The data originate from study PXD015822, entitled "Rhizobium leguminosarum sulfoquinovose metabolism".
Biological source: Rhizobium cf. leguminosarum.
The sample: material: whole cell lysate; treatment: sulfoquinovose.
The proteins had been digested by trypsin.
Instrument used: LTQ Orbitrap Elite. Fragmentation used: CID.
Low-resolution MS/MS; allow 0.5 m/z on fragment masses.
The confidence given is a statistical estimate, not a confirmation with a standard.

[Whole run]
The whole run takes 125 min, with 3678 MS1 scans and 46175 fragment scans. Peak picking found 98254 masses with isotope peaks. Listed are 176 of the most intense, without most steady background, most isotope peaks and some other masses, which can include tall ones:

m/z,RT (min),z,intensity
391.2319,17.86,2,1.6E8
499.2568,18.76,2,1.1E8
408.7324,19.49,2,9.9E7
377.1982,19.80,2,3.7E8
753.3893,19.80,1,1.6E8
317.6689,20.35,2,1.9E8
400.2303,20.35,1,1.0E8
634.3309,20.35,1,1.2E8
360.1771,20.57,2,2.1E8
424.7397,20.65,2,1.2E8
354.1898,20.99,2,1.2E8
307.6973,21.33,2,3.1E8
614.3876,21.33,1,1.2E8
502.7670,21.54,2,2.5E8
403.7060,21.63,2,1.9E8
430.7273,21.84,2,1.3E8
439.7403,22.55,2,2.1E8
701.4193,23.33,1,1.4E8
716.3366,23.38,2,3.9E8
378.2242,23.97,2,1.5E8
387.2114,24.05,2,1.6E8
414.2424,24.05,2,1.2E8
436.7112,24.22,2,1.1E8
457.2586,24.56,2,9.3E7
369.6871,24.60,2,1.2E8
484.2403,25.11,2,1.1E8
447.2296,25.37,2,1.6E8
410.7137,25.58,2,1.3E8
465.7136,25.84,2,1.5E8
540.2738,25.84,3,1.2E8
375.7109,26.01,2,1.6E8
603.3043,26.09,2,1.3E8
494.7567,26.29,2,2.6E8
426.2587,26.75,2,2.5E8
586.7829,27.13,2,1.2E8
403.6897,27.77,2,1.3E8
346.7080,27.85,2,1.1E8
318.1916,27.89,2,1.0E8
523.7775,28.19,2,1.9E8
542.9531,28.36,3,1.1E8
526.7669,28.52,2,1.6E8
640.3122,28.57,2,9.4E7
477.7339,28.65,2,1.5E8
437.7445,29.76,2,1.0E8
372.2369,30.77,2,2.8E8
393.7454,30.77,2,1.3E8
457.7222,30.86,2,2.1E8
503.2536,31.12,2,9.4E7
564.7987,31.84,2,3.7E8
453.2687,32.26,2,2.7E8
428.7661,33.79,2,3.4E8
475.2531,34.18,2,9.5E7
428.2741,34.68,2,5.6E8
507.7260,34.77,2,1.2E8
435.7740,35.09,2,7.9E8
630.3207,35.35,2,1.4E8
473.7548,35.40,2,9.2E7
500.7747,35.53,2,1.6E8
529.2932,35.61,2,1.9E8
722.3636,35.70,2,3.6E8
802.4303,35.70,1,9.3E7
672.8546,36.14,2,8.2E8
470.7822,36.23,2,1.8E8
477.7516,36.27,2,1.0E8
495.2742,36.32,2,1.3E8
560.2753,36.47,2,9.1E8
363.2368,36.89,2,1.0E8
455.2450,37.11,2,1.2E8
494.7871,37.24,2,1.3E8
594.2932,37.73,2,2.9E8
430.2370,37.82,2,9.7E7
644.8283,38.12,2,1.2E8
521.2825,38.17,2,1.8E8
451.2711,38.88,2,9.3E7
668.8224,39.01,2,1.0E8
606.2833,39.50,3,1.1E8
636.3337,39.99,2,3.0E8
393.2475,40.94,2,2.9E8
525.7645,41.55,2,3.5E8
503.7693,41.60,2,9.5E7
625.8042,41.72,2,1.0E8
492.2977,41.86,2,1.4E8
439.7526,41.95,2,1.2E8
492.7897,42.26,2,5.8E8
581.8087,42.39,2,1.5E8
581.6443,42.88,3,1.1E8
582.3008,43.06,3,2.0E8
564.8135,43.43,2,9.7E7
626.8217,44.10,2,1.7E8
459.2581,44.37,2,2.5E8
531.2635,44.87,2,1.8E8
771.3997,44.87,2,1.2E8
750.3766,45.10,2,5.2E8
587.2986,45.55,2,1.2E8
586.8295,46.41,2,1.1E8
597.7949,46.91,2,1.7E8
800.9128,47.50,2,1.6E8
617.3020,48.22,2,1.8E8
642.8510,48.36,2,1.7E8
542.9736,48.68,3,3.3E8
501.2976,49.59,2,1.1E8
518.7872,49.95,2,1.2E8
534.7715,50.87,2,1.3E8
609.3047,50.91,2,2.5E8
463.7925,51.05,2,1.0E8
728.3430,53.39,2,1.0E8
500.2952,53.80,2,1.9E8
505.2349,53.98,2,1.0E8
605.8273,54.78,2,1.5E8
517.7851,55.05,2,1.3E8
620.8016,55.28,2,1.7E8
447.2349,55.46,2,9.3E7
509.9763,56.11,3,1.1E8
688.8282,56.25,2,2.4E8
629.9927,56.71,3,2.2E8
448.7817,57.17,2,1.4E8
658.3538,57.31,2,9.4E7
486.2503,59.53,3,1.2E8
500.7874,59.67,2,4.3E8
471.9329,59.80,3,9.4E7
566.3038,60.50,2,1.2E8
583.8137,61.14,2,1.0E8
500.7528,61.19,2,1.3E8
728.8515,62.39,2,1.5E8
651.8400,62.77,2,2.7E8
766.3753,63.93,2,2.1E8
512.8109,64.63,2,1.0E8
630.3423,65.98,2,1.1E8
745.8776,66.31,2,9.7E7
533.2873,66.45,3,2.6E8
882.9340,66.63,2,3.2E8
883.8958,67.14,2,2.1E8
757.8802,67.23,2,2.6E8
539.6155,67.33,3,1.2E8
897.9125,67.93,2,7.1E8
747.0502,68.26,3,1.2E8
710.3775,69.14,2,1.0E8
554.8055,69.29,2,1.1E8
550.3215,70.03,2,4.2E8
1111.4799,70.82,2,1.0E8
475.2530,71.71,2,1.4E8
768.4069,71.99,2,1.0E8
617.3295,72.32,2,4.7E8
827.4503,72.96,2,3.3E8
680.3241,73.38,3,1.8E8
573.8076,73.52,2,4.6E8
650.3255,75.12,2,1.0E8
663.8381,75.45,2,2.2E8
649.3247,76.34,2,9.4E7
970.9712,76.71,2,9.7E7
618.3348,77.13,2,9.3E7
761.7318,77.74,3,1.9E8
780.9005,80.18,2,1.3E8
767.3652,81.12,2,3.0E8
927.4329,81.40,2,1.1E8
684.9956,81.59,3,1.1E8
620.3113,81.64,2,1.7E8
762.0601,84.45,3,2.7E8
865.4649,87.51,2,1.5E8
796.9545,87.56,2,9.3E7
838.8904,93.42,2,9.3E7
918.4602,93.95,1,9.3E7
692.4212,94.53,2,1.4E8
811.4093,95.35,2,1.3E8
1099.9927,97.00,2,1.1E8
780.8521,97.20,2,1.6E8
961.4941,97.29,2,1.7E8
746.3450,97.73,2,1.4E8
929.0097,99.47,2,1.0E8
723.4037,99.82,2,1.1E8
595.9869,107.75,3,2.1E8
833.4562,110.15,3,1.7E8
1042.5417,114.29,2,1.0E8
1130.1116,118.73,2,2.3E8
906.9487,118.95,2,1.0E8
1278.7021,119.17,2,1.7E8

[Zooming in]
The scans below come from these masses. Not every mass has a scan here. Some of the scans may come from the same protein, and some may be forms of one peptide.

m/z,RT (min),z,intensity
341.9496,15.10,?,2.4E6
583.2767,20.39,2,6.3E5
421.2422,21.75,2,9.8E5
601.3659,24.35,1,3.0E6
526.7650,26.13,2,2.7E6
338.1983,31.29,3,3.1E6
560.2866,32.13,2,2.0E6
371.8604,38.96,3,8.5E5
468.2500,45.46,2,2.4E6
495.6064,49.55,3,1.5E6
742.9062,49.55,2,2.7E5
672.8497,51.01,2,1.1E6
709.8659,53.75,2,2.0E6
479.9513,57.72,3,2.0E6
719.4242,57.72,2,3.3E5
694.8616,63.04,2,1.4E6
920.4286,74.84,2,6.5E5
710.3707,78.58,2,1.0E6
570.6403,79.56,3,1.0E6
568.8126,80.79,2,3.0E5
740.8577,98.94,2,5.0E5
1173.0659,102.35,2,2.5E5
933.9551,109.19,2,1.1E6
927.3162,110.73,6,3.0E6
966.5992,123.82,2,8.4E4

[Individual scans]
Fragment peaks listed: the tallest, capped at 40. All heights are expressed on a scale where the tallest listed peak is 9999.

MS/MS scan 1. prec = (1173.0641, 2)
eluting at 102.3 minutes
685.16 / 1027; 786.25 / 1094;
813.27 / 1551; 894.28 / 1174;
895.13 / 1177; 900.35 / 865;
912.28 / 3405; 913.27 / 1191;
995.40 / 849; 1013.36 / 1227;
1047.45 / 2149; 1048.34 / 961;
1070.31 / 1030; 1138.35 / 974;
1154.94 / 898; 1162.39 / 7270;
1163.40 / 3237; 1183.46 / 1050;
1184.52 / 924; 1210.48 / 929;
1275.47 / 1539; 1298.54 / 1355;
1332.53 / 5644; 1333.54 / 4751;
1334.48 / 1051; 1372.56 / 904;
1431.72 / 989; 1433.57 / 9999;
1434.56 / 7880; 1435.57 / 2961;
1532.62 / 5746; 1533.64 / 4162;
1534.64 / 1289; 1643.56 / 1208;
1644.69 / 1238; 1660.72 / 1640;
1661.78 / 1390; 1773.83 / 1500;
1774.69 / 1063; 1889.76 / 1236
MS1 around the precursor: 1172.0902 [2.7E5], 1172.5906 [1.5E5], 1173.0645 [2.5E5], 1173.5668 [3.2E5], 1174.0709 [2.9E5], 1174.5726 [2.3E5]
Suggested sequence: AGAGEADLQVTGIDFNDYTFLK (probable, 90%)
From: ABC transporter substrate-binding protein (HLI17_00505, A0A7Y2QZY7, Rhizobium laguerreae)
Annotation:
y6: 786.25
y7: 900.35
y8: 1047.45
y9: 1162.39
y10: 1275.47
y11: 1332.53
y12: 1433.57
y13: 1532.62
y14: 1660.72
y15: 1773.83
b8: 685.16
b9: 813.27
b10: 912.28
b11: 1013.36
b12: 1070.31
b13: 1183.46
b14: 1298.54
b10-H2O: 894.28
b11-H2O: 995.40
b10+i: 913.27
y8+i: 1048.34
y9+i: 1163.40
b13+i: 1184.52
y11+i: 1333.54
y12+i: 1434.56
y13+i: 1533.64
y14+i: 1661.78
y15+i: 1774.69

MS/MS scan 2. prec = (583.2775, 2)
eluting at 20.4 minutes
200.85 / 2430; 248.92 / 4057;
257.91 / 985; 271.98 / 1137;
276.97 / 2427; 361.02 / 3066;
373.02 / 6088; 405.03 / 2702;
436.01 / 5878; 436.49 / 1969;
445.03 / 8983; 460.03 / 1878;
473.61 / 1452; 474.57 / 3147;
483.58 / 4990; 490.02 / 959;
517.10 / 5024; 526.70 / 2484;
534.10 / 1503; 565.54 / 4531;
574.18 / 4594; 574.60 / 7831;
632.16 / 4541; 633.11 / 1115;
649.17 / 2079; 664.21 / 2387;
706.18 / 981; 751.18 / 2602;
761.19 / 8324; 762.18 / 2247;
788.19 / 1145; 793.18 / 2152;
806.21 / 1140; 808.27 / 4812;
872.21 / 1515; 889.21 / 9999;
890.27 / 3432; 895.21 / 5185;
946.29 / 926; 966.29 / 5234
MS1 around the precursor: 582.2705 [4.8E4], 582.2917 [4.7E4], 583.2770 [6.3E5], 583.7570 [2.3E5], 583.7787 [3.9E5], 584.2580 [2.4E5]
Suggested sequence: LYQEDGSPTR (secure, 99%)
From: Deoxyguanosinetriphosphate triphosphohydrolase-like protein (HLI17_10930, A0A7Y2R3U5, Rhizobium laguerreae)
Annotation:
y3: 373.02
y4: 460.03
y5: 517.10
y6: 632.16
y7: 761.19
y8: 889.21
y8^2: 445.03
y9^2: 526.70
b2: 276.97
b3: 405.03
b4: 534.10
b5: 649.17
b6: 706.18
b7: 793.18
y2-H2O: 257.91
a2: 248.92
b8-H2O or y8-NH3: 872.21
precursor-H2O^2: 574.60
y6+i: 633.11
y7+i: 762.18

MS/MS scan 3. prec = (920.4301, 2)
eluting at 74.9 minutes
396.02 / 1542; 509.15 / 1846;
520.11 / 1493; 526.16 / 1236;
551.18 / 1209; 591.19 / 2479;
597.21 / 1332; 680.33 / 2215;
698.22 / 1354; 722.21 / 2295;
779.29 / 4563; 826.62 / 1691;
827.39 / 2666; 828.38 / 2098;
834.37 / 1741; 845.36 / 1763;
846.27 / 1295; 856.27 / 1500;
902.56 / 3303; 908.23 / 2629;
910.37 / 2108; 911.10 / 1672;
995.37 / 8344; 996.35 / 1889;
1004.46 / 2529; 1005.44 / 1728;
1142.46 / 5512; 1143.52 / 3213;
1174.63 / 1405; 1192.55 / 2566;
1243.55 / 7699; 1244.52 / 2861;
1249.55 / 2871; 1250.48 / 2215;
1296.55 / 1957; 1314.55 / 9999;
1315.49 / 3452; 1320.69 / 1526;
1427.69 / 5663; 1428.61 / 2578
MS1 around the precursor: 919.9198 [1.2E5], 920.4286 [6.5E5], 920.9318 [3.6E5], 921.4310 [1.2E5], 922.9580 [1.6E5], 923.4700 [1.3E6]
Suggested sequence: AAGQVIASFSEGMAETDR (probable, 90%)
From: a variant or close relative of Deoxyguanosinetriphosphate triphosphohydrolase-like protein (HLI17_10930, A0A7Y2R3U5, Rhizobium laguerreae)
Annotation:
y4: 520.11
y5: 591.19
y6: 722.21
y7: 779.29
y8: 908.23
y9: 995.37
y10: 1142.46
b9: 845.36
b13: 1249.55
b14: 1320.69
b8-H2O: 680.33
b9-H2O: 827.39
b8 or y13-H2O^2: 698.22
y9+i: 996.35
y10+i: 1143.52
b13+i: 1250.48

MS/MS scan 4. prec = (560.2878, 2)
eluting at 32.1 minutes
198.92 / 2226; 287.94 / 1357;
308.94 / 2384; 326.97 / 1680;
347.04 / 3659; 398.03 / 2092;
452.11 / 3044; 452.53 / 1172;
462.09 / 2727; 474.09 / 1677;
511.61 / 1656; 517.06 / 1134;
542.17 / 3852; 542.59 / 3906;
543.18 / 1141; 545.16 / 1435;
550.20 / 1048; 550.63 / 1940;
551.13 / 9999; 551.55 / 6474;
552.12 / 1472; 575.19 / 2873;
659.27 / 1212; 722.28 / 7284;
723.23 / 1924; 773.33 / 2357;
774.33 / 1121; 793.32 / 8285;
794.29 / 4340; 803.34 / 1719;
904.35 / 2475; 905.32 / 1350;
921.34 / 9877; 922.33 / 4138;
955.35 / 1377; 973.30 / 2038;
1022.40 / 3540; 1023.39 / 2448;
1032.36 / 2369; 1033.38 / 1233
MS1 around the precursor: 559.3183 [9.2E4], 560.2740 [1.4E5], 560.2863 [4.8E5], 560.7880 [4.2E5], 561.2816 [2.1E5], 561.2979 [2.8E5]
Suggested sequence: PTQAFLDAEK (secure, 99%)
From: Ectoine hydrolase DoeA (A4A59_22735, A0A154IGM1, Rhizobium leguminosarum)
Annotation:
y3: 347.04
y4: 462.09
y5: 575.19
y6: 722.28
y7: 793.32
y8: 921.34
y9: 1022.40
y9^2: 511.61
b2: 198.92
b3: 326.97
b4: 398.03
b5: 545.16
b7: 773.33
b9: 973.30
y8-NH3: 904.35
b9-H2O: 955.35
precursor-H2O^2: 551.13
y6+i: 723.23
b7+i: 774.33
y7+i: 794.29
y8-NH3+i: 905.32
y8+i: 922.33
y9+i: 1023.39

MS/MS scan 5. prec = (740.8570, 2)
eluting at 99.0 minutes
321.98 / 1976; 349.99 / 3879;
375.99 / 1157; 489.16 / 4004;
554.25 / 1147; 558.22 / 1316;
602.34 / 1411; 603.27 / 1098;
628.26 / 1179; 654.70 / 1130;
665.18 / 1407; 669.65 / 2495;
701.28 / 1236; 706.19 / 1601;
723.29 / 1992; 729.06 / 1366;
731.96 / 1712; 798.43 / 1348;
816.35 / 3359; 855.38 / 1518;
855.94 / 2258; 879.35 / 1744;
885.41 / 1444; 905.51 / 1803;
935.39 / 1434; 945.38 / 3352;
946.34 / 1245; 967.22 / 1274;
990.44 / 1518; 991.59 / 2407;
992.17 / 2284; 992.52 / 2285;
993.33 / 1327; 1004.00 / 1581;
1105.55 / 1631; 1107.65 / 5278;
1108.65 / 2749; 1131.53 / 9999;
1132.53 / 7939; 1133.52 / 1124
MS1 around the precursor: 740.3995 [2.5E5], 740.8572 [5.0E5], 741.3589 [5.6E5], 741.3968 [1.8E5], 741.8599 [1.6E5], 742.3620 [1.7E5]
Suggested sequence: YWWEDVILNDK (secure, 99%)
From: ABC transporter substrate-binding protein (HLI17_00505, A0A7Y2QZY7, Rhizobium laguerreae)
Annotation:
y3: 375.99
y4: 489.16
y5: 602.34
y6: 701.28
y7: 816.35
y8: 945.38
y9: 1131.53
b2: 349.99
b4: 665.18
b6: 879.35
b7: 992.17
b8: 1105.55
y7-H2O: 798.43
a2: 321.98
precursor-H2O^2: 731.96
y8+i: 946.34
y9+i: 1132.53

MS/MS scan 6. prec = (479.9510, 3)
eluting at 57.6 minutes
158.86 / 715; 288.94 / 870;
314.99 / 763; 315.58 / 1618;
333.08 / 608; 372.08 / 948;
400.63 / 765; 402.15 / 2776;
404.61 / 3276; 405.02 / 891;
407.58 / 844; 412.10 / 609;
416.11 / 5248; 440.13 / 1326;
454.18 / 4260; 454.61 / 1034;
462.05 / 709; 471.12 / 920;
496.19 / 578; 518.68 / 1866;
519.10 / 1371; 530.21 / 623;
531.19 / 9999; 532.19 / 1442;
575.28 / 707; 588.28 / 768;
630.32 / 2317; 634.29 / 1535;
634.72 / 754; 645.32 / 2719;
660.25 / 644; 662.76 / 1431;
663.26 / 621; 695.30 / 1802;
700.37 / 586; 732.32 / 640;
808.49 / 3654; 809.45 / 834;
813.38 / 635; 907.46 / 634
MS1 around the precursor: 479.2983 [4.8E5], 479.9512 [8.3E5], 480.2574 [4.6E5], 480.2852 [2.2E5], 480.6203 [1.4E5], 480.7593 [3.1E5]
Suggested sequence: LGLKPGELVELNR (secure, 99%)
From: Aldoketomutase (BMW22_19215, A0A1L3ZCV9, Rhizobium leguminosarum)
Annotation:
y2: 288.94
y3: 402.15
y4: 531.19
y5: 630.32
y5^2: 315.58
y6^2: 372.08
y11^2: 634.29
y12^2: 662.76
b4: 412.10
b7: 695.30
b8: 808.49
b8^2: 404.61
b9: 907.46
b9^2: 454.18
b10^2: 518.68
b11^2: 575.28
y4+i: 532.19
b8+i: 809.45

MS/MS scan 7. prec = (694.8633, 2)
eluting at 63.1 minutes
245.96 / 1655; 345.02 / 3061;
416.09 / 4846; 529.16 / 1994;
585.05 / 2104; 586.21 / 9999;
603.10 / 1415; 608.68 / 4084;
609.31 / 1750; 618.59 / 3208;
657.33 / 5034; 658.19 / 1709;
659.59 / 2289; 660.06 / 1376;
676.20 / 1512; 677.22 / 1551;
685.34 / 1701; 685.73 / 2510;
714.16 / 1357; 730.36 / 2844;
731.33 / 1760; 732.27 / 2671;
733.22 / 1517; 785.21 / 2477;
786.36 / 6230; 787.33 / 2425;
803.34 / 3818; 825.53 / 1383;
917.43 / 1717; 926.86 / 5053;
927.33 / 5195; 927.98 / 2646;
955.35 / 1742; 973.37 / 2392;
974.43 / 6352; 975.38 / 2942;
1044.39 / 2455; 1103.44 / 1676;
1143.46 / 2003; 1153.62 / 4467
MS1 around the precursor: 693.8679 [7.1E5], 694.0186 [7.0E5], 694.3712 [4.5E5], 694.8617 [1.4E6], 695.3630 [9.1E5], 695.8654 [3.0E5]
Suggested sequence: ATLEGMEAGLAVAR (secure, 99%)
From: Ectoine hydrolase DoeA (A4A59_22735, A0A154IGM1, Rhizobium leguminosarum)
Annotation:
y2: 245.96
y3: 345.02
y4: 416.09
y5: 529.16
y6: 586.21
y7: 657.33
y8: 786.36
y9: 917.43
y10: 974.43
y11: 1103.44
y12^2: 608.68
y13^2: 659.59
b6: 603.10
b7: 732.27
b8: 803.34
b10: 973.37
b11: 1044.39
b12: 1143.46
b6-H2O: 585.05
b7-H2O: 714.16
b8-H2O: 785.21
b10-H2O: 955.35
precursor-H2O^2: 685.73
y7+i: 658.19
b7+i: 733.22
y8+i: 787.33
y10+i: 975.38

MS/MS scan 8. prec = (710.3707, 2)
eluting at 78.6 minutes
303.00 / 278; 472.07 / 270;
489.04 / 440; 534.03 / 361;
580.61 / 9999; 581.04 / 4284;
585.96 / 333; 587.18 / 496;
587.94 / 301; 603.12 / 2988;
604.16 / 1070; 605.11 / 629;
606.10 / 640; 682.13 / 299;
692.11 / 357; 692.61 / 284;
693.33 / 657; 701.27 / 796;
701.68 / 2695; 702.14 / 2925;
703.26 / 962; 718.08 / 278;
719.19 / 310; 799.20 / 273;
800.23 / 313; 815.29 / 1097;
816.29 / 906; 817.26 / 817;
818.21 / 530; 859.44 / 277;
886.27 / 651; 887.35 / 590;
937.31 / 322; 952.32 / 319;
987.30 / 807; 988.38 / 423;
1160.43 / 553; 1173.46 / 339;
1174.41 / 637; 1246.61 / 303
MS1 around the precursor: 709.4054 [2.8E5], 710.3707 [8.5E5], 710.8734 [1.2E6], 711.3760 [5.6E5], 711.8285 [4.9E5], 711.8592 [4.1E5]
Suggested sequence: FVDATALVNWQR (secure, 99%)
From: Ectoine hydrolase DoeA (A4A59_22735, A0A154IGM1, Rhizobium leguminosarum)
Annotation:
y2: 303.00
y3: 489.04
y4: 603.12
y5: 702.14
y6: 815.29
y7: 886.27
y8: 987.30
y10: 1173.46
b5: 534.03
b6: 605.11
b7: 718.08
b8: 817.26
y3-NH3: 472.07
b8-H2O: 799.20
b8-NH3: 800.23
y4+i: 604.16
y5+i: 703.26
b8+i: 818.21
y8+i: 988.38

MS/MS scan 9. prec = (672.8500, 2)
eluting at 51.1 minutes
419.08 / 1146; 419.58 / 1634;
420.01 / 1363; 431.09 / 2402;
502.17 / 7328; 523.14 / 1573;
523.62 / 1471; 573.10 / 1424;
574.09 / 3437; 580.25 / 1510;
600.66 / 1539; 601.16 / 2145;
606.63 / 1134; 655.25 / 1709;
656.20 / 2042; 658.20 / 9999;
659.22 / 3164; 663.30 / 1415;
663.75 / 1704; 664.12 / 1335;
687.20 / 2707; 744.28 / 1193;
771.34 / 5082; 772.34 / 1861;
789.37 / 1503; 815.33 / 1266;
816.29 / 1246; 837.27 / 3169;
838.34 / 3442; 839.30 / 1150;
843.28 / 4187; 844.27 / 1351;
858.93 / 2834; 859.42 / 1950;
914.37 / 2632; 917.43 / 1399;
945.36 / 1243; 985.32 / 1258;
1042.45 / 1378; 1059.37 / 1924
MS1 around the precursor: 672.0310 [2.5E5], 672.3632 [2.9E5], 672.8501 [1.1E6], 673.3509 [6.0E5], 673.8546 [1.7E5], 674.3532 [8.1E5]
Suggested sequence: MVEDVIGVAQQR (secure, 99%)
From: Deoxyguanosinetriphosphate triphosphohydrolase-like protein (HLI17_10930, A0A7Y2R3U5, Rhizobium laguerreae)
Annotation:
y3: 431.09
y4: 502.17
y5: 601.16
y6: 658.20
y7: 771.34
y9: 985.32
b5: 574.09
b6: 687.20
b7: 744.28
b8: 843.28
b9: 914.37
b10: 1042.45
a8: 815.33
precursor-H2O^2: 663.75
y6+i: 659.22
y7+i: 772.34
b8+i: 844.27

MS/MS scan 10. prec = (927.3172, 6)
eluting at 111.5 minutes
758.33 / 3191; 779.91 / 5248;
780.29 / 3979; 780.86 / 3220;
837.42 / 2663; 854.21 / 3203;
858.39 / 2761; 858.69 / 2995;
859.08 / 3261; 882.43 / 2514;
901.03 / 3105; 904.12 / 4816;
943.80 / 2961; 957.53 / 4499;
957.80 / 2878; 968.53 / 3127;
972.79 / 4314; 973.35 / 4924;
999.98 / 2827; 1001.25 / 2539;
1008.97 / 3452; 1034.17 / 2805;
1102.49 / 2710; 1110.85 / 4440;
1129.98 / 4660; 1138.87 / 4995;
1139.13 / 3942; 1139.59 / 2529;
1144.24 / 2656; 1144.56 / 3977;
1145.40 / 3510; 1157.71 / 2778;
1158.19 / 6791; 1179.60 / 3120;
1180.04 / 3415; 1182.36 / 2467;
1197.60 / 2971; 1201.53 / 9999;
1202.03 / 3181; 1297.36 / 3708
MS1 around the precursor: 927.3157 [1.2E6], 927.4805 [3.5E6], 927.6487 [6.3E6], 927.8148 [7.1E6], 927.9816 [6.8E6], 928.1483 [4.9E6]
Suggested sequence: unassigned

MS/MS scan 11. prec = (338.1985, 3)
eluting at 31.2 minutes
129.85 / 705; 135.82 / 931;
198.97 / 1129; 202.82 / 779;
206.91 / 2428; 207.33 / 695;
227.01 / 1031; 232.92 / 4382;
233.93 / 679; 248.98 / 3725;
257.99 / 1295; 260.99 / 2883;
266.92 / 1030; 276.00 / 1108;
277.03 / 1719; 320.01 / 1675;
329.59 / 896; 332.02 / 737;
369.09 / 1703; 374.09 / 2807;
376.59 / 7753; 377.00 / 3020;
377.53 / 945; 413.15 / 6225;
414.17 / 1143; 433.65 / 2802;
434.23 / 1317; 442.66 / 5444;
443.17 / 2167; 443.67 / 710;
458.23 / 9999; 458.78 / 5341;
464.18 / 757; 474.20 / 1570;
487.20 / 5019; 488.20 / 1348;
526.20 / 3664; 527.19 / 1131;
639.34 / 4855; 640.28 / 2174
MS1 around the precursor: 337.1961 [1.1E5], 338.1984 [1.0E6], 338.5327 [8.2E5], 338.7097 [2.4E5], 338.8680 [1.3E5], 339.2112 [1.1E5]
Suggested sequence: no peptide assigned

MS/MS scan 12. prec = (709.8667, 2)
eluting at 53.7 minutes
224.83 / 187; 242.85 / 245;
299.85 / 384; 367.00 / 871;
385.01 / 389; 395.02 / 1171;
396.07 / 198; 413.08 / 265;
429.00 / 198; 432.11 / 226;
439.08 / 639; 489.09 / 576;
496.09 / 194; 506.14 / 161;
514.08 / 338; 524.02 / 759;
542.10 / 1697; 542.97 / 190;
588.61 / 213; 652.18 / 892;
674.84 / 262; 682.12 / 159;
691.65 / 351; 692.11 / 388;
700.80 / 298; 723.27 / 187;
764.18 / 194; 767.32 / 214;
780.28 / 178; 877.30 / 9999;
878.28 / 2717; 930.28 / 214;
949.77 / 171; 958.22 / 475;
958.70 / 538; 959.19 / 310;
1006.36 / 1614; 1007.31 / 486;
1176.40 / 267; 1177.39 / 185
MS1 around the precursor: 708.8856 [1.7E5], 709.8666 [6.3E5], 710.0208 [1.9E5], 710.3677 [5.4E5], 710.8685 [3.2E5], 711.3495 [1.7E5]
Suggested sequence: ELGLEPGAYGGTVR (secure, 99%)
From: ABC transporter substrate-binding protein (HLI17_00505, A0A7Y2QZY7, Rhizobium laguerreae)
Annotation:
y4: 432.11
y5: 489.09
y6: 652.18
y9: 877.30
y9^2: 439.08
y10: 1006.36
y12: 1176.40
y12^2: 588.61
b2: 242.85
b4: 413.08
b5: 542.10
b8: 767.32
b9: 930.28
b4-H2O: 395.02
b5-H2O: 524.02
a4: 385.01
a5: 514.08
precursor-H2O^2: 700.80
b5+i: 542.97
y9+i: 878.28
y10+i: 1007.31
y12+i: 1177.39

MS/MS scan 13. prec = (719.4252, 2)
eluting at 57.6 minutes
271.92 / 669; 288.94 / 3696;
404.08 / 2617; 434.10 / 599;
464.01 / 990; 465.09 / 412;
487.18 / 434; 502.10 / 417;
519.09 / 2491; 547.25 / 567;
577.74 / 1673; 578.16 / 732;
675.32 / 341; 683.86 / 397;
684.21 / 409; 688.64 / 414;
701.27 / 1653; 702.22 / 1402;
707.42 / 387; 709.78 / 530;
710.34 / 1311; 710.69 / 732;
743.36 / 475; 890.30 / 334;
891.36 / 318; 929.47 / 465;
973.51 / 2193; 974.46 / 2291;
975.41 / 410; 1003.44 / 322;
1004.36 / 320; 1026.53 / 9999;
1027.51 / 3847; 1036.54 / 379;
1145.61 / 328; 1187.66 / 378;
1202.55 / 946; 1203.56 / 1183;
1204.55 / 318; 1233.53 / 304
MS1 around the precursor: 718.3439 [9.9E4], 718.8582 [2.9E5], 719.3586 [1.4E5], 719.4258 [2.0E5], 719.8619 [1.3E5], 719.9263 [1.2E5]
Suggested sequence: LGLKPGELVELNR (secure, 99%)
From: Aldoketomutase (BMW22_19215, A0A1L3ZCV9, Rhizobium leguminosarum)
Annotation:
y2: 288.94
y6: 743.36
y8: 929.47
y9: 1026.53
y10^2: 577.74
b10: 1036.54
b10^2: 519.09
precursor-H2O^2: 710.34
y9+i: 1027.51

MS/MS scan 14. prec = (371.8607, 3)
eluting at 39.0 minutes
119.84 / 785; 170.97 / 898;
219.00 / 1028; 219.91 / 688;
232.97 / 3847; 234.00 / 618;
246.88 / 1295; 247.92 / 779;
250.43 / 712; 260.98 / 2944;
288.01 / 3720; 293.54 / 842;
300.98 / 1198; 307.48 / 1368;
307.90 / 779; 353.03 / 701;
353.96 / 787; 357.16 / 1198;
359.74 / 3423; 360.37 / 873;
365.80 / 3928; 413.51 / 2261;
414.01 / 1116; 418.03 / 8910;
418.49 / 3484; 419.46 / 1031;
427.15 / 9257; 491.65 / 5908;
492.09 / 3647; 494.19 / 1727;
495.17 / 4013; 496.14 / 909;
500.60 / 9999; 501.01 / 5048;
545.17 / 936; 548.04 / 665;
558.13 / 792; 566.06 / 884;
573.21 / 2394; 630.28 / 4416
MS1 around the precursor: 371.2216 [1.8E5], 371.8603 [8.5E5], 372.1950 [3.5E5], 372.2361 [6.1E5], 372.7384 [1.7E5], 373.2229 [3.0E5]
Suggested sequence: LFDHTPDLR (probable, 85%)
From: Deoxyguanosinetriphosphate triphosphohydrolase-like protein (HLI17_10930, A0A7Y2R3U5, Rhizobium laguerreae)
Annotation:
y2: 288.01
y4^2: 250.43
y5^2: 300.98
y6^3: 246.88
y7^2: 427.15
y8^2: 500.60
b2: 260.98
b5^2: 307.48
b7^2: 413.51
a2: 232.97
precursor-H2O^3: 365.80
imm. F: 119.84

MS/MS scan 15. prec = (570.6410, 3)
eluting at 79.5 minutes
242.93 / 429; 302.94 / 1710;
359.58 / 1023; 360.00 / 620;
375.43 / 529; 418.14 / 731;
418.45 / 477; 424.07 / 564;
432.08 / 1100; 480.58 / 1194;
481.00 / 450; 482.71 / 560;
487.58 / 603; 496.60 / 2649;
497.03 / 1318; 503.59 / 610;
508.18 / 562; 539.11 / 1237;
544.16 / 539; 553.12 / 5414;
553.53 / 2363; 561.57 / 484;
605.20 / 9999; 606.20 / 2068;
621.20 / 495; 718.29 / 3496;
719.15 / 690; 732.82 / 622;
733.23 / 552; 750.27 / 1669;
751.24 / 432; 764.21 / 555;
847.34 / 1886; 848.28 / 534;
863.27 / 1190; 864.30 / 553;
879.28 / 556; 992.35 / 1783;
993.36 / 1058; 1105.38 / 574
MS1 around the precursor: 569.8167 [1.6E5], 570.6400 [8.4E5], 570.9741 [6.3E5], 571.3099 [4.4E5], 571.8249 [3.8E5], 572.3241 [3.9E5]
Suggested sequence: VEHGVVEIELPFDVK (secure, 99%)
From: Medium/long-chain acyl-CoA thioesterase YigI (A4A59_13710, A0A154IMX1, Rhizobium leguminosarum)
Annotation:
y4: 508.18
y5: 605.20
y5^2: 302.94
y6: 718.29
y6^2: 359.58
y7: 847.34
y7^2: 424.07
y8^2: 480.58
b6: 621.20
b7: 750.27
b8: 863.27
b8^2: 432.08
b9: 992.35
b9^2: 496.60
b10: 1105.38
b10^2: 553.12
b10-H2O^2: 544.16
y5+i: 606.20
y6+i: 719.15
b7+i: 751.24
y7+i: 848.28
b8+i: 864.30
b9+i: 993.36

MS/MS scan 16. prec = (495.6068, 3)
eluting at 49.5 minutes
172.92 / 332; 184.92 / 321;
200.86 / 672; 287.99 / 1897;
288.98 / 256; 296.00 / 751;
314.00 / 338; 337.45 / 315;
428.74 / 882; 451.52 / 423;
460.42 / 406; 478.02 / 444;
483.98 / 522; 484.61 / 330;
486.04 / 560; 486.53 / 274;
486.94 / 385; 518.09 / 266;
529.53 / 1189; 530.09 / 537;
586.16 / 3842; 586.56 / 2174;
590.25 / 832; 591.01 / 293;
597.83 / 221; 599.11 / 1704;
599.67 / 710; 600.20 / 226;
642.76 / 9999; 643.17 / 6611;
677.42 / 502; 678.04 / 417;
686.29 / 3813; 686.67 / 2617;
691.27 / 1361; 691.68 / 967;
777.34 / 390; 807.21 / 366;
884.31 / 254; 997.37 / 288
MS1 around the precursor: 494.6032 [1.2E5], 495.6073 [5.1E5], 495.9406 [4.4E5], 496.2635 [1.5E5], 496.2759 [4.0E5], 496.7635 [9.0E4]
Suggested sequence: LSLLRPESADDIR (probable, 95%)
From: Deoxyguanosinetriphosphate triphosphohydrolase-like protein (HLI17_10930, A0A7Y2R3U5, Rhizobium laguerreae)
Annotation:
y2: 287.99
y4: 518.09
y9^2: 529.53
y10^2: 586.16
y11^2: 642.76
y12^2: 686.29
b9^2: 484.61
b11^2: 599.11
b11-H2O^2: 590.25

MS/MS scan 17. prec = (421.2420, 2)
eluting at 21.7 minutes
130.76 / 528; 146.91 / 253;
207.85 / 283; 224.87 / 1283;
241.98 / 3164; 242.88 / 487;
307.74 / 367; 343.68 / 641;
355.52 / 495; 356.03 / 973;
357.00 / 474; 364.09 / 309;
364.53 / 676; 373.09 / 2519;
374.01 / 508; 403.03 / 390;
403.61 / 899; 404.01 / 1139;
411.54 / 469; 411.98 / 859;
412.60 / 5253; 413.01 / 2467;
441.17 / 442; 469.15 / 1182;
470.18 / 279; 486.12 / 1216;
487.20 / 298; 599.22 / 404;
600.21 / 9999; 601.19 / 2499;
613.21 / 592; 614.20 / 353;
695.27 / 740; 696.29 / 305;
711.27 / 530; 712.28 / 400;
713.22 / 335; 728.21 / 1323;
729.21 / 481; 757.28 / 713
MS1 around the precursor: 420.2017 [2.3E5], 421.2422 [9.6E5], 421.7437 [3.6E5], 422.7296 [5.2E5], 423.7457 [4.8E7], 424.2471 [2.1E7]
Suggested sequence: LQNLPEK (secure, 98%)
From: ABC transporter substrate-binding protein (HLI17_00505, A0A7Y2QZY7, Rhizobium laguerreae)
Annotation:
y1: 146.91
y3: 373.09
y4: 486.12
y5: 600.21
y6: 728.21
y6^2: 364.53
b2: 241.98
b3: 356.03
b4: 469.15
b6: 695.27
y6-NH3: 711.27
b2-NH3: 224.87
a4: 441.17
precursor-H2O^2: 411.98
y3+i: 374.01
b4+i: 470.18
y4+i: 487.20
y5+i: 601.19
b6+i: 696.29
y6+i: 729.21

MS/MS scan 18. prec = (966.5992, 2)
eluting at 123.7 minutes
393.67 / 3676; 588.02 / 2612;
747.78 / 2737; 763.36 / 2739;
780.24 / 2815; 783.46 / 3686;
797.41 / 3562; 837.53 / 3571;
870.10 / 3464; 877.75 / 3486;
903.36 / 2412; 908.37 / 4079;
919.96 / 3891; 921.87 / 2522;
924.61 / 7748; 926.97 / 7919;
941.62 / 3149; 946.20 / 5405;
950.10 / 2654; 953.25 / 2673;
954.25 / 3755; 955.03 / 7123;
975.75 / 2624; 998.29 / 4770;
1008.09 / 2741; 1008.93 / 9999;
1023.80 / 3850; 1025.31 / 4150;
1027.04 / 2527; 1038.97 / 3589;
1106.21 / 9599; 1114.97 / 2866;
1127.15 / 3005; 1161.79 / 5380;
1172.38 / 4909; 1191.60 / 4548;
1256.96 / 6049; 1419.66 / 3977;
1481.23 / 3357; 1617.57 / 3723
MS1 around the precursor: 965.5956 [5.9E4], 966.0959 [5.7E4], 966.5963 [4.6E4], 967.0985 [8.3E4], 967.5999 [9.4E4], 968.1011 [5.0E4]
Suggested sequence: unknown

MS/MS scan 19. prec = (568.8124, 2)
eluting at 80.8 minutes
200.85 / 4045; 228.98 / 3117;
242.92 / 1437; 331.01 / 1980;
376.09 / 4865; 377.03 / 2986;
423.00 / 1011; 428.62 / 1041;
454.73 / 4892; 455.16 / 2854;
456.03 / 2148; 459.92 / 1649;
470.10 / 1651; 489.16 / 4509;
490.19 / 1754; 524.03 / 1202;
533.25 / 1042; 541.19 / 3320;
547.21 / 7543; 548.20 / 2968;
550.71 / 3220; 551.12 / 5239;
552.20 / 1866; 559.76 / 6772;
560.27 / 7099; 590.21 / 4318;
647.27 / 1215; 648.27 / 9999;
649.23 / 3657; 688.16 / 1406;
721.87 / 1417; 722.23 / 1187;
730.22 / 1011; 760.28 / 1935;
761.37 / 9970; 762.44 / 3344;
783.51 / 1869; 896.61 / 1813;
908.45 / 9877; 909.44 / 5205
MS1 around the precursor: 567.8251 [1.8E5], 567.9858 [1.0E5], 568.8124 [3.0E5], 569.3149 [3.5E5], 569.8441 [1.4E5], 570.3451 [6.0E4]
Suggested sequence: DLFLTGLETK (uncertain, 50%) or DLFLTGIETK (uncertain, 50%)
From: GP-PDE domain-containing protein (ELI03_33905, A0A4Q8XC05, Rhizobium leguminosarum)
Annotation (top candidate):
y4: 490.19
y5: 547.21
y6: 648.27
y7: 761.37
y8: 908.45
y8^2: 454.73
b2: 228.98
b3: 376.09
b4: 489.16
b5: 590.21
b6: 647.27
b7: 760.28
precursor-H2O^2: 559.76
y5+i: 548.20
y6+i: 649.23
y7+i: 762.44
y8+i: 909.44

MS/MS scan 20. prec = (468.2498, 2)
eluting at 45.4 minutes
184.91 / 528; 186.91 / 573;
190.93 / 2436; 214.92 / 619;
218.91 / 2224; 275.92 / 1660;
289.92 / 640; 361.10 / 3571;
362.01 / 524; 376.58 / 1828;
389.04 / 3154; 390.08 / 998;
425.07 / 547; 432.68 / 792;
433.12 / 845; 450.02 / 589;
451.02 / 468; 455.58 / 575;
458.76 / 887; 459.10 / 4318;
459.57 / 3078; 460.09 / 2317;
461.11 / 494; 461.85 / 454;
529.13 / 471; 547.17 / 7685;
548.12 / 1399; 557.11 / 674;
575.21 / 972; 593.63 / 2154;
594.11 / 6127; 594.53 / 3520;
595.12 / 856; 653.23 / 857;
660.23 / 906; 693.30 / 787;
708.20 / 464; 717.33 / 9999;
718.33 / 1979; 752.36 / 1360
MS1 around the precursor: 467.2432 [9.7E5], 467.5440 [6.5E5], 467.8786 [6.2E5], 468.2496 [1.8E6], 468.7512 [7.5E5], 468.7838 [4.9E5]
Suggested sequence: AFGLSVADR (secure, 99%)
From: Aldoketomutase (BMW22_19215, A0A1L3ZCV9, Rhizobium leguminosarum)
Annotation:
y2: 289.92
y3: 361.10
y4: 460.09
y5: 547.17
y6: 660.23
y7: 717.33
y8^2: 433.12
b2: 218.91
b3: 275.92
b4: 389.04
b6: 575.21
y5-H2O: 529.13
b6-H2O: 557.11
a2: 190.93
precursor-H2O^2: 459.10
y3+i: 362.01
b4+i: 390.08
y4+i: 461.11
y5+i: 548.12
y7+i: 718.33

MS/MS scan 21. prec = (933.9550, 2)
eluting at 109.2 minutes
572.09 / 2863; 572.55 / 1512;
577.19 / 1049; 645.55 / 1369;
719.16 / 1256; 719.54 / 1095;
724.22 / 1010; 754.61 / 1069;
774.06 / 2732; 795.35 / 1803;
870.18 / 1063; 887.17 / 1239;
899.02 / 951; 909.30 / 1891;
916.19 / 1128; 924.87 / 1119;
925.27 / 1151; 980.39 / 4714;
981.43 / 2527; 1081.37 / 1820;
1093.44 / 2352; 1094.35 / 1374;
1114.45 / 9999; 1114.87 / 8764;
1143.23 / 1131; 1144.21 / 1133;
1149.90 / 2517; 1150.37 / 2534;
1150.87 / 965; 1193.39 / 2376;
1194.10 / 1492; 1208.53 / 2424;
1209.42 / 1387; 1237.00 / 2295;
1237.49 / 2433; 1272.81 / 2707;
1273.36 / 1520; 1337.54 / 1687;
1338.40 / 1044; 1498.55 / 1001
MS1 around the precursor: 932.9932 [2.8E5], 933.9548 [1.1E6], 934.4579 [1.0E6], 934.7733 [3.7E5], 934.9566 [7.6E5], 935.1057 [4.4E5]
Suggested sequence: PGNTC(+57.02)EDIANAFFAVLK (secure, 99%)
From: Ectoine hydrolase DoeA (A4A59_22735, A0A154IGM1, Rhizobium leguminosarum)
Annotation:
y5: 577.19
y6: 724.22
y7: 795.35
y8: 909.30
y9: 980.39
y10: 1093.44
y11: 1208.53
y12: 1337.54
b7: 774.06
b8: 887.17
b11: 1143.23
b8-NH3: 870.18
b12-NH3: 1273.36
precursor-H2O^2: 924.87
y9+i: 981.43
y10+i: 1094.35
y11+i: 1209.42
y12+i: 1338.40

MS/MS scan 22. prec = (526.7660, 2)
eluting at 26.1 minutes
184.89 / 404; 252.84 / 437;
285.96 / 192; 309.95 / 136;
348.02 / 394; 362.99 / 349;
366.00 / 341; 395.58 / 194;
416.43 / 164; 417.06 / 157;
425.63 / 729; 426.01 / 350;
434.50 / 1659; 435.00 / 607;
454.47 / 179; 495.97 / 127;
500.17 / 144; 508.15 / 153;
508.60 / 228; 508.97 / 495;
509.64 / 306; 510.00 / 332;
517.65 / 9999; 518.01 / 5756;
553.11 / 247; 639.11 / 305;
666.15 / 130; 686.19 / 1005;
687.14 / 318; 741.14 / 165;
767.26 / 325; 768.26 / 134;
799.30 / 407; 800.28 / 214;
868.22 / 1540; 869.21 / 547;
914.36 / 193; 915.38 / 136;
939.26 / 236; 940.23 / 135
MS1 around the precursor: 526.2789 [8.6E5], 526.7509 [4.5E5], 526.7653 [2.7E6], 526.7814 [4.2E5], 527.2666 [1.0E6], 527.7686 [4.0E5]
Suggested sequence: LATQEFSEK (secure, 98%)
From: MarR family transcriptional regulator (GR257_17210, A0A7K3VJ29, Rhizobium leguminosarum)
Annotation:
y3: 362.99
y5: 639.11
y6: 767.26
y7: 868.22
y7^2: 434.50
y8: 939.26
b2: 184.89
y7-H2O^2: 425.63
precursor-H2O^2: 517.65
y6+i: 768.26
y7+i: 869.21
y8+i: 940.23

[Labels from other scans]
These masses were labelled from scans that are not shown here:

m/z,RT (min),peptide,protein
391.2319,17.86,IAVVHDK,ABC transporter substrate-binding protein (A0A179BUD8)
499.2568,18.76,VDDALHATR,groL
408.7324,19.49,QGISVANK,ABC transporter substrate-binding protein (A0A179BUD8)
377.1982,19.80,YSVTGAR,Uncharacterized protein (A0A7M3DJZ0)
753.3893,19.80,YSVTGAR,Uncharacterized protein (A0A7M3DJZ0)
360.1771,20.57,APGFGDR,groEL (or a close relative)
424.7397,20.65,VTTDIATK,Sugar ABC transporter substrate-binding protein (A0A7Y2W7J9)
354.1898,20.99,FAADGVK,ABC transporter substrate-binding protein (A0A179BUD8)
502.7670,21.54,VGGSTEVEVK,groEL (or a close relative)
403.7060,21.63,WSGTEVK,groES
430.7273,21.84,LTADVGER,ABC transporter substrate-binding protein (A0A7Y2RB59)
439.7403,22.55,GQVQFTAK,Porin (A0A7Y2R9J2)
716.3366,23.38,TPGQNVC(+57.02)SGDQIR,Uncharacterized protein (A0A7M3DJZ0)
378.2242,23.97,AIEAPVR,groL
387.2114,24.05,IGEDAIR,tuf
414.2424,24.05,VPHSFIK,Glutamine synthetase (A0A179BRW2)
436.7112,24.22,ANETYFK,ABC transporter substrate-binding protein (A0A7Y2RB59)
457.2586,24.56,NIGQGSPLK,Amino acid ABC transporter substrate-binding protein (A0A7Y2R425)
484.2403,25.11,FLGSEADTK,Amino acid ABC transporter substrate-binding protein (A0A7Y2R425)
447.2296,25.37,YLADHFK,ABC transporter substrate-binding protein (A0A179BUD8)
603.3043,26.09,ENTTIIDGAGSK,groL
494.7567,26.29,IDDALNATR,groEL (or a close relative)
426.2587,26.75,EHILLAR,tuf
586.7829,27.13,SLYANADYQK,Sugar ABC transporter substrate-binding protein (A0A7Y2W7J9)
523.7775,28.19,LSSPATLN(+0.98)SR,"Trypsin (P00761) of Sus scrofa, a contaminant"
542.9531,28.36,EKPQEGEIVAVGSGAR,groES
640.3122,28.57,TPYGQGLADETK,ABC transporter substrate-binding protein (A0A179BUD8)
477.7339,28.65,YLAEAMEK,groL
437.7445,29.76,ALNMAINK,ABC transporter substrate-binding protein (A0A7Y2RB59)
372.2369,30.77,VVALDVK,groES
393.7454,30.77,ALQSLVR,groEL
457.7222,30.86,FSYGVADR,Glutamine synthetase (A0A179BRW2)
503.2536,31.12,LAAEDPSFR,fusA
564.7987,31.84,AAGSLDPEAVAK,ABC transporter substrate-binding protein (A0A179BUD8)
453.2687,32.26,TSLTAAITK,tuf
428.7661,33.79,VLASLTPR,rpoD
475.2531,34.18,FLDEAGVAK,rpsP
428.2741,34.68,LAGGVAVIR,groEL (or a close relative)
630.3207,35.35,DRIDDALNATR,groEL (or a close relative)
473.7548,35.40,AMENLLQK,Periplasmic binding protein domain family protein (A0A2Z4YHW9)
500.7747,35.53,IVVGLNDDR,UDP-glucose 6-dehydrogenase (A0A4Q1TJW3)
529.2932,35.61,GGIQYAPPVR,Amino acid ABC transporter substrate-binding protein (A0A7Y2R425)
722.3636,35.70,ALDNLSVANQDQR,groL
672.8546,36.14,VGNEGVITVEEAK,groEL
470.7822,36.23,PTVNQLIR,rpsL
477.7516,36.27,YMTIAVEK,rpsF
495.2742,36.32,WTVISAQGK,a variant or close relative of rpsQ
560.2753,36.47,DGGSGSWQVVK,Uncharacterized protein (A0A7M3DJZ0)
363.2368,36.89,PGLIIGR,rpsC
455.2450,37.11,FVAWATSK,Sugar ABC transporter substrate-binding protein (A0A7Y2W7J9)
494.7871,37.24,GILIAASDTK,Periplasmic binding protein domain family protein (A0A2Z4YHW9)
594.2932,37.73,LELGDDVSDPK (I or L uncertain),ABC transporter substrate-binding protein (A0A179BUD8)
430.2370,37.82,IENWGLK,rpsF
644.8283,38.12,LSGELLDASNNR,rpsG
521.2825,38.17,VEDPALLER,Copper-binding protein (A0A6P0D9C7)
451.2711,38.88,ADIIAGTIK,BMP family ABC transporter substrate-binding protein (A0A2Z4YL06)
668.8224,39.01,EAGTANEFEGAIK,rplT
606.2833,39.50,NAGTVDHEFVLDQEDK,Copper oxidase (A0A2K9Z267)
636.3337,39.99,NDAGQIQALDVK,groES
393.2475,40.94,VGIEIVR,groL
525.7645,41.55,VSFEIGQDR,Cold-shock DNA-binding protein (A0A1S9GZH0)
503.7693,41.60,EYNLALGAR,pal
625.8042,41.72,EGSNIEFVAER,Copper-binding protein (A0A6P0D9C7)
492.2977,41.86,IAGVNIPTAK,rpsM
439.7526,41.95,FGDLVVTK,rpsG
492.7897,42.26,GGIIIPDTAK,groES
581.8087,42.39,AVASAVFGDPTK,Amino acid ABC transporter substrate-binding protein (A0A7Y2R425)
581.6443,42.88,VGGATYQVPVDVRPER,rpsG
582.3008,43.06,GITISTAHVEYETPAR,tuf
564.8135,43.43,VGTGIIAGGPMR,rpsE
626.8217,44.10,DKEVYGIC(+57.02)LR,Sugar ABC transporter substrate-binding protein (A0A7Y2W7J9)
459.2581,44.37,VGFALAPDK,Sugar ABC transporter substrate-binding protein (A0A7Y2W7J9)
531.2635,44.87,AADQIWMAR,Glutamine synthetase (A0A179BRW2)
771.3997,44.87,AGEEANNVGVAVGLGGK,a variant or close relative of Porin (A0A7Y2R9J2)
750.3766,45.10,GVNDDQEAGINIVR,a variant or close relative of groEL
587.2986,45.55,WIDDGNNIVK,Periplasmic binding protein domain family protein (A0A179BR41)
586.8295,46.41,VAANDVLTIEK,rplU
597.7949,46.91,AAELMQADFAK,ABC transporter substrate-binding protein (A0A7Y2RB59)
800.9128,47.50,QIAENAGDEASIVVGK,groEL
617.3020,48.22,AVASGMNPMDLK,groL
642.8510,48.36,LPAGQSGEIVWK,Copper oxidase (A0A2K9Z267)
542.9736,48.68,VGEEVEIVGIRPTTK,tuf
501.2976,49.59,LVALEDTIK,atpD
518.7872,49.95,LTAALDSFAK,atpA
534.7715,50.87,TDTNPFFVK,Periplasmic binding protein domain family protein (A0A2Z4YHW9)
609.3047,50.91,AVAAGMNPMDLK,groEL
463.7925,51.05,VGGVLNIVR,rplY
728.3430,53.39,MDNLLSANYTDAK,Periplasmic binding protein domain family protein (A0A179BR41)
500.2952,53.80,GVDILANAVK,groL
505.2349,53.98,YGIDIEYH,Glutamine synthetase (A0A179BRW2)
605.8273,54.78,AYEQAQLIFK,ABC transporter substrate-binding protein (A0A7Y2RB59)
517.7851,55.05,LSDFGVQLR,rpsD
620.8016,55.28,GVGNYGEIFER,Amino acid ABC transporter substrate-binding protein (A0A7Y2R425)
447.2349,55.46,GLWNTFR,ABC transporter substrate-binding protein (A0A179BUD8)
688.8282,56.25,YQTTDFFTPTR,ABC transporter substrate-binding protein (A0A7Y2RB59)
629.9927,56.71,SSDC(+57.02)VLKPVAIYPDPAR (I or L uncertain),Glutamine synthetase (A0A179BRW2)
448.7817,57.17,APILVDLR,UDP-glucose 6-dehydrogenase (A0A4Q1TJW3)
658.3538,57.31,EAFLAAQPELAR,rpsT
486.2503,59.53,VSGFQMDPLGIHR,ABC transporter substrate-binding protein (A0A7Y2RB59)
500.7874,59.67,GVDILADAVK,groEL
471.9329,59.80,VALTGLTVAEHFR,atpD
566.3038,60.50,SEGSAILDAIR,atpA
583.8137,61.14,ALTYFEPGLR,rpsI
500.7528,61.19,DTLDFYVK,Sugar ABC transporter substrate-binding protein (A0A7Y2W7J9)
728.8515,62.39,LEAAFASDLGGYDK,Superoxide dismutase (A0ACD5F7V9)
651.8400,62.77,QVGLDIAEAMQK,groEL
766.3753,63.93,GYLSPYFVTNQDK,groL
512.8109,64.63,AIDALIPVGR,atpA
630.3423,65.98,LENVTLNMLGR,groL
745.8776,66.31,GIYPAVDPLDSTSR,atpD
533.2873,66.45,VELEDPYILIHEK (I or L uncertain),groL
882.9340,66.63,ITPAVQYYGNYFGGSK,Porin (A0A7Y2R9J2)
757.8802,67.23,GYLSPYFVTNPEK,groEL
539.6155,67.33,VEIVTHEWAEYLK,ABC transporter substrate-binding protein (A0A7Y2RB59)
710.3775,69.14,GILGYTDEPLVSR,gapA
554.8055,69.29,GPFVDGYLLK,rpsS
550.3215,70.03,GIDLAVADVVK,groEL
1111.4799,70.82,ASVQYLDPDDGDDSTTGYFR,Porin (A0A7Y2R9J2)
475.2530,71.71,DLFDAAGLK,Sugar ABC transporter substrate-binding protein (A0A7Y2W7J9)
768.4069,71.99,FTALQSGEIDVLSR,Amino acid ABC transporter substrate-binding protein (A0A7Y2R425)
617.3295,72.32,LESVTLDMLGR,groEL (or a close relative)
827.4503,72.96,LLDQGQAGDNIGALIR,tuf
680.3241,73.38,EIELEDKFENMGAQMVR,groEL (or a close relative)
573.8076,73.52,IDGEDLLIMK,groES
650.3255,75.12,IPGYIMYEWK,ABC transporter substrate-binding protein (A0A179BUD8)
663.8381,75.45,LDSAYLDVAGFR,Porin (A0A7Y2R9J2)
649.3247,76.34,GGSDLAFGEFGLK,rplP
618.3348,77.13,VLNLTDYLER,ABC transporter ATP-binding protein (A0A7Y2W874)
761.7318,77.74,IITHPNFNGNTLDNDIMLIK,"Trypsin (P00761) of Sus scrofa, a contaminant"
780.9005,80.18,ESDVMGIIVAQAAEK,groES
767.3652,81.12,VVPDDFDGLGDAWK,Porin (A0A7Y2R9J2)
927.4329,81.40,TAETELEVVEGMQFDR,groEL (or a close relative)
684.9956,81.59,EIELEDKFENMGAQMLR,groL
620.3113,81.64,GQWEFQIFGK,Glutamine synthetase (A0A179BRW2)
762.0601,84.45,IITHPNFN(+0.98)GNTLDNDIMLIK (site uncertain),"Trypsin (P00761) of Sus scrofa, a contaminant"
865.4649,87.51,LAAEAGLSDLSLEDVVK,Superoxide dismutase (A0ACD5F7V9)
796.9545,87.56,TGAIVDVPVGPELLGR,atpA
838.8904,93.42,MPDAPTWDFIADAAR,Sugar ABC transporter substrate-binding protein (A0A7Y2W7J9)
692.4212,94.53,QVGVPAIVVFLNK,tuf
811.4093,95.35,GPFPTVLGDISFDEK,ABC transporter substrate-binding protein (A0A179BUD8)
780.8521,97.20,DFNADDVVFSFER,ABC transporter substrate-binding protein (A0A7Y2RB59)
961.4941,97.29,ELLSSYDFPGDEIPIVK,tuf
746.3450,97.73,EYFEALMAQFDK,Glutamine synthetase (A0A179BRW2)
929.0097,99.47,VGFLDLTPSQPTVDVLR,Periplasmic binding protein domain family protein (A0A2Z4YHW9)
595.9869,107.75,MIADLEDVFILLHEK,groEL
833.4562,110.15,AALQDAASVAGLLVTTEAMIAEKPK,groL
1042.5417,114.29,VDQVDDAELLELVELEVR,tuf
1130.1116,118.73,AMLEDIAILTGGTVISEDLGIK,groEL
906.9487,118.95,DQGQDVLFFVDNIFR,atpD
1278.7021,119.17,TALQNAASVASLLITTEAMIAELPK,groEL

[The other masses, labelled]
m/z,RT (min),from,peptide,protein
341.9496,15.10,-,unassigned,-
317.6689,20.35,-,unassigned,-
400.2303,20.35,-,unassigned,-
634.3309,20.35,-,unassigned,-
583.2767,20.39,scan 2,LYQEDGSPTR,Deoxyguanosinetriphosphate triphosphohydrolase-like protein (A0A7Y2R3U5)
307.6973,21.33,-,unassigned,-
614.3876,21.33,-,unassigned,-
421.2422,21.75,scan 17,LQNLPEK,ABC transporter substrate-binding protein (A0A7Y2QZY7)
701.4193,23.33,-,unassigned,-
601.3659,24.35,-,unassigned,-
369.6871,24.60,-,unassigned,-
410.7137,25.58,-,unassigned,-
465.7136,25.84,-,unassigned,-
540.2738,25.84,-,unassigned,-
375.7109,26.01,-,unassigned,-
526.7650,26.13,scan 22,LATQEFSEK,MarR family transcriptional regulator (A0A7K3VJ29)
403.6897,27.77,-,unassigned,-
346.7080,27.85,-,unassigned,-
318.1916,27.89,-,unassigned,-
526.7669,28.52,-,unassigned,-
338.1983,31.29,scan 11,unassigned,-
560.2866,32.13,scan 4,PTQAFLDAEK,Ectoine hydrolase DoeA (A0A154IGM1)
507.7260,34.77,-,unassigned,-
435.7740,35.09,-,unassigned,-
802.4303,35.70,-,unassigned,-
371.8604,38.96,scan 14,LFDHTPDLR,Deoxyguanosinetriphosphate triphosphohydrolase-like protein (A0A7Y2R3U5)
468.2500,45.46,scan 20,AFGLSVADR,Aldoketomutase (A0A1L3ZCV9)
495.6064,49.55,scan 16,LSLLRPESADDIR,Deoxyguanosinetriphosphate triphosphohydrolase-like protein (A0A7Y2R3U5)
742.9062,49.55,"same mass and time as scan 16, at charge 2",LSLLRPESADDIR,Deoxyguanosinetriphosphate triphosphohydrolase-like protein (A0A7Y2R3U5)
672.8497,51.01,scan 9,MVEDVIGVAQQR,Deoxyguanosinetriphosphate triphosphohydrolase-like protein (A0A7Y2R3U5)
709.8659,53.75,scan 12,ELGLEPGAYGGTVR,ABC transporter substrate-binding protein (A0A7Y2QZY7)
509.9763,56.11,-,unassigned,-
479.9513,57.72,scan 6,LGLKPGELVELNR,Aldoketomutase (A0A1L3ZCV9)
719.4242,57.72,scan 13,LGLKPGELVELNR,Aldoketomutase (A0A1L3ZCV9)
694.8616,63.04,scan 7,ATLEGMEAGLAVAR,Ectoine hydrolase DoeA (A0A154IGM1)
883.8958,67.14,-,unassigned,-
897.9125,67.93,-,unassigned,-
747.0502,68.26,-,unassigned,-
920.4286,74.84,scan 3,AAGQVIASFSEGMAETDR,a variant or close relative of Deoxyguanosinetriphosphate triphosphohydrolase-like protein (A0A7Y2R3U5)
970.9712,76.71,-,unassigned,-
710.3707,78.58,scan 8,FVDATALVNWQR,Ectoine hydrolase DoeA (A0A154IGM1)
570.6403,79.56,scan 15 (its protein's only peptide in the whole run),VEHGVVEIELPFDVK,Medium/long-chain acyl-CoA thioesterase YigI (A0A154IMX1) (rests on one peptide)
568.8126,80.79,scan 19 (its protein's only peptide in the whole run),DLFLTGLETK (I or L uncertain),GP-PDE domain-containing protein (A0A4Q8XC05) (rests on one peptide)
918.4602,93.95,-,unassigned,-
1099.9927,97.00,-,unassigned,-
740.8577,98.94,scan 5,YWWEDVILNDK,ABC transporter substrate-binding protein (A0A7Y2QZY7)
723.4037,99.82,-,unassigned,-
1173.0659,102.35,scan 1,AGAGEADLQVTGIDFNDYTFLK,ABC transporter substrate-binding protein (A0A7Y2QZY7)
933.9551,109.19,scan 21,PGNTC(+57.02)EDIANAFFAVLK,Ectoine hydrolase DoeA (A0A154IGM1)
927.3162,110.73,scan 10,unassigned,-
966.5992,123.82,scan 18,unassigned,-

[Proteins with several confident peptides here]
- Scans 1, 5, 12 and 17: 4 peptides of ABC transporter substrate-binding protein (HLI17_00505, A0A7Y2QZY7, Rhizobium laguerreae). These scans cover residues 59-72, 140-150, 306-327 and 605-611 of its 635 residues.
- Scans 2, 3, 9, 14 and 16: 5 peptides of Deoxyguanosinetriphosphate triphosphohydrolase-like protein (HLI17_10930, A0A7Y2R3U5, Rhizobium laguerreae) or of its close relatives.
- Scans 4, 7, 8 and 21: 4 peptides of Ectoine hydrolase DoeA (A4A59_22735, A0A154IGM1, Rhizobium leguminosarum). These scans cover residues 147-158 and 270-310 of its 393 residues.
- Scans 6, 13 and 20: 2 peptides of Aldoketomutase (BMW22_19215, A0A1L3ZCV9, Rhizobium leguminosarum). These scans cover residues 24-32 and 90-102 of its 131 residues.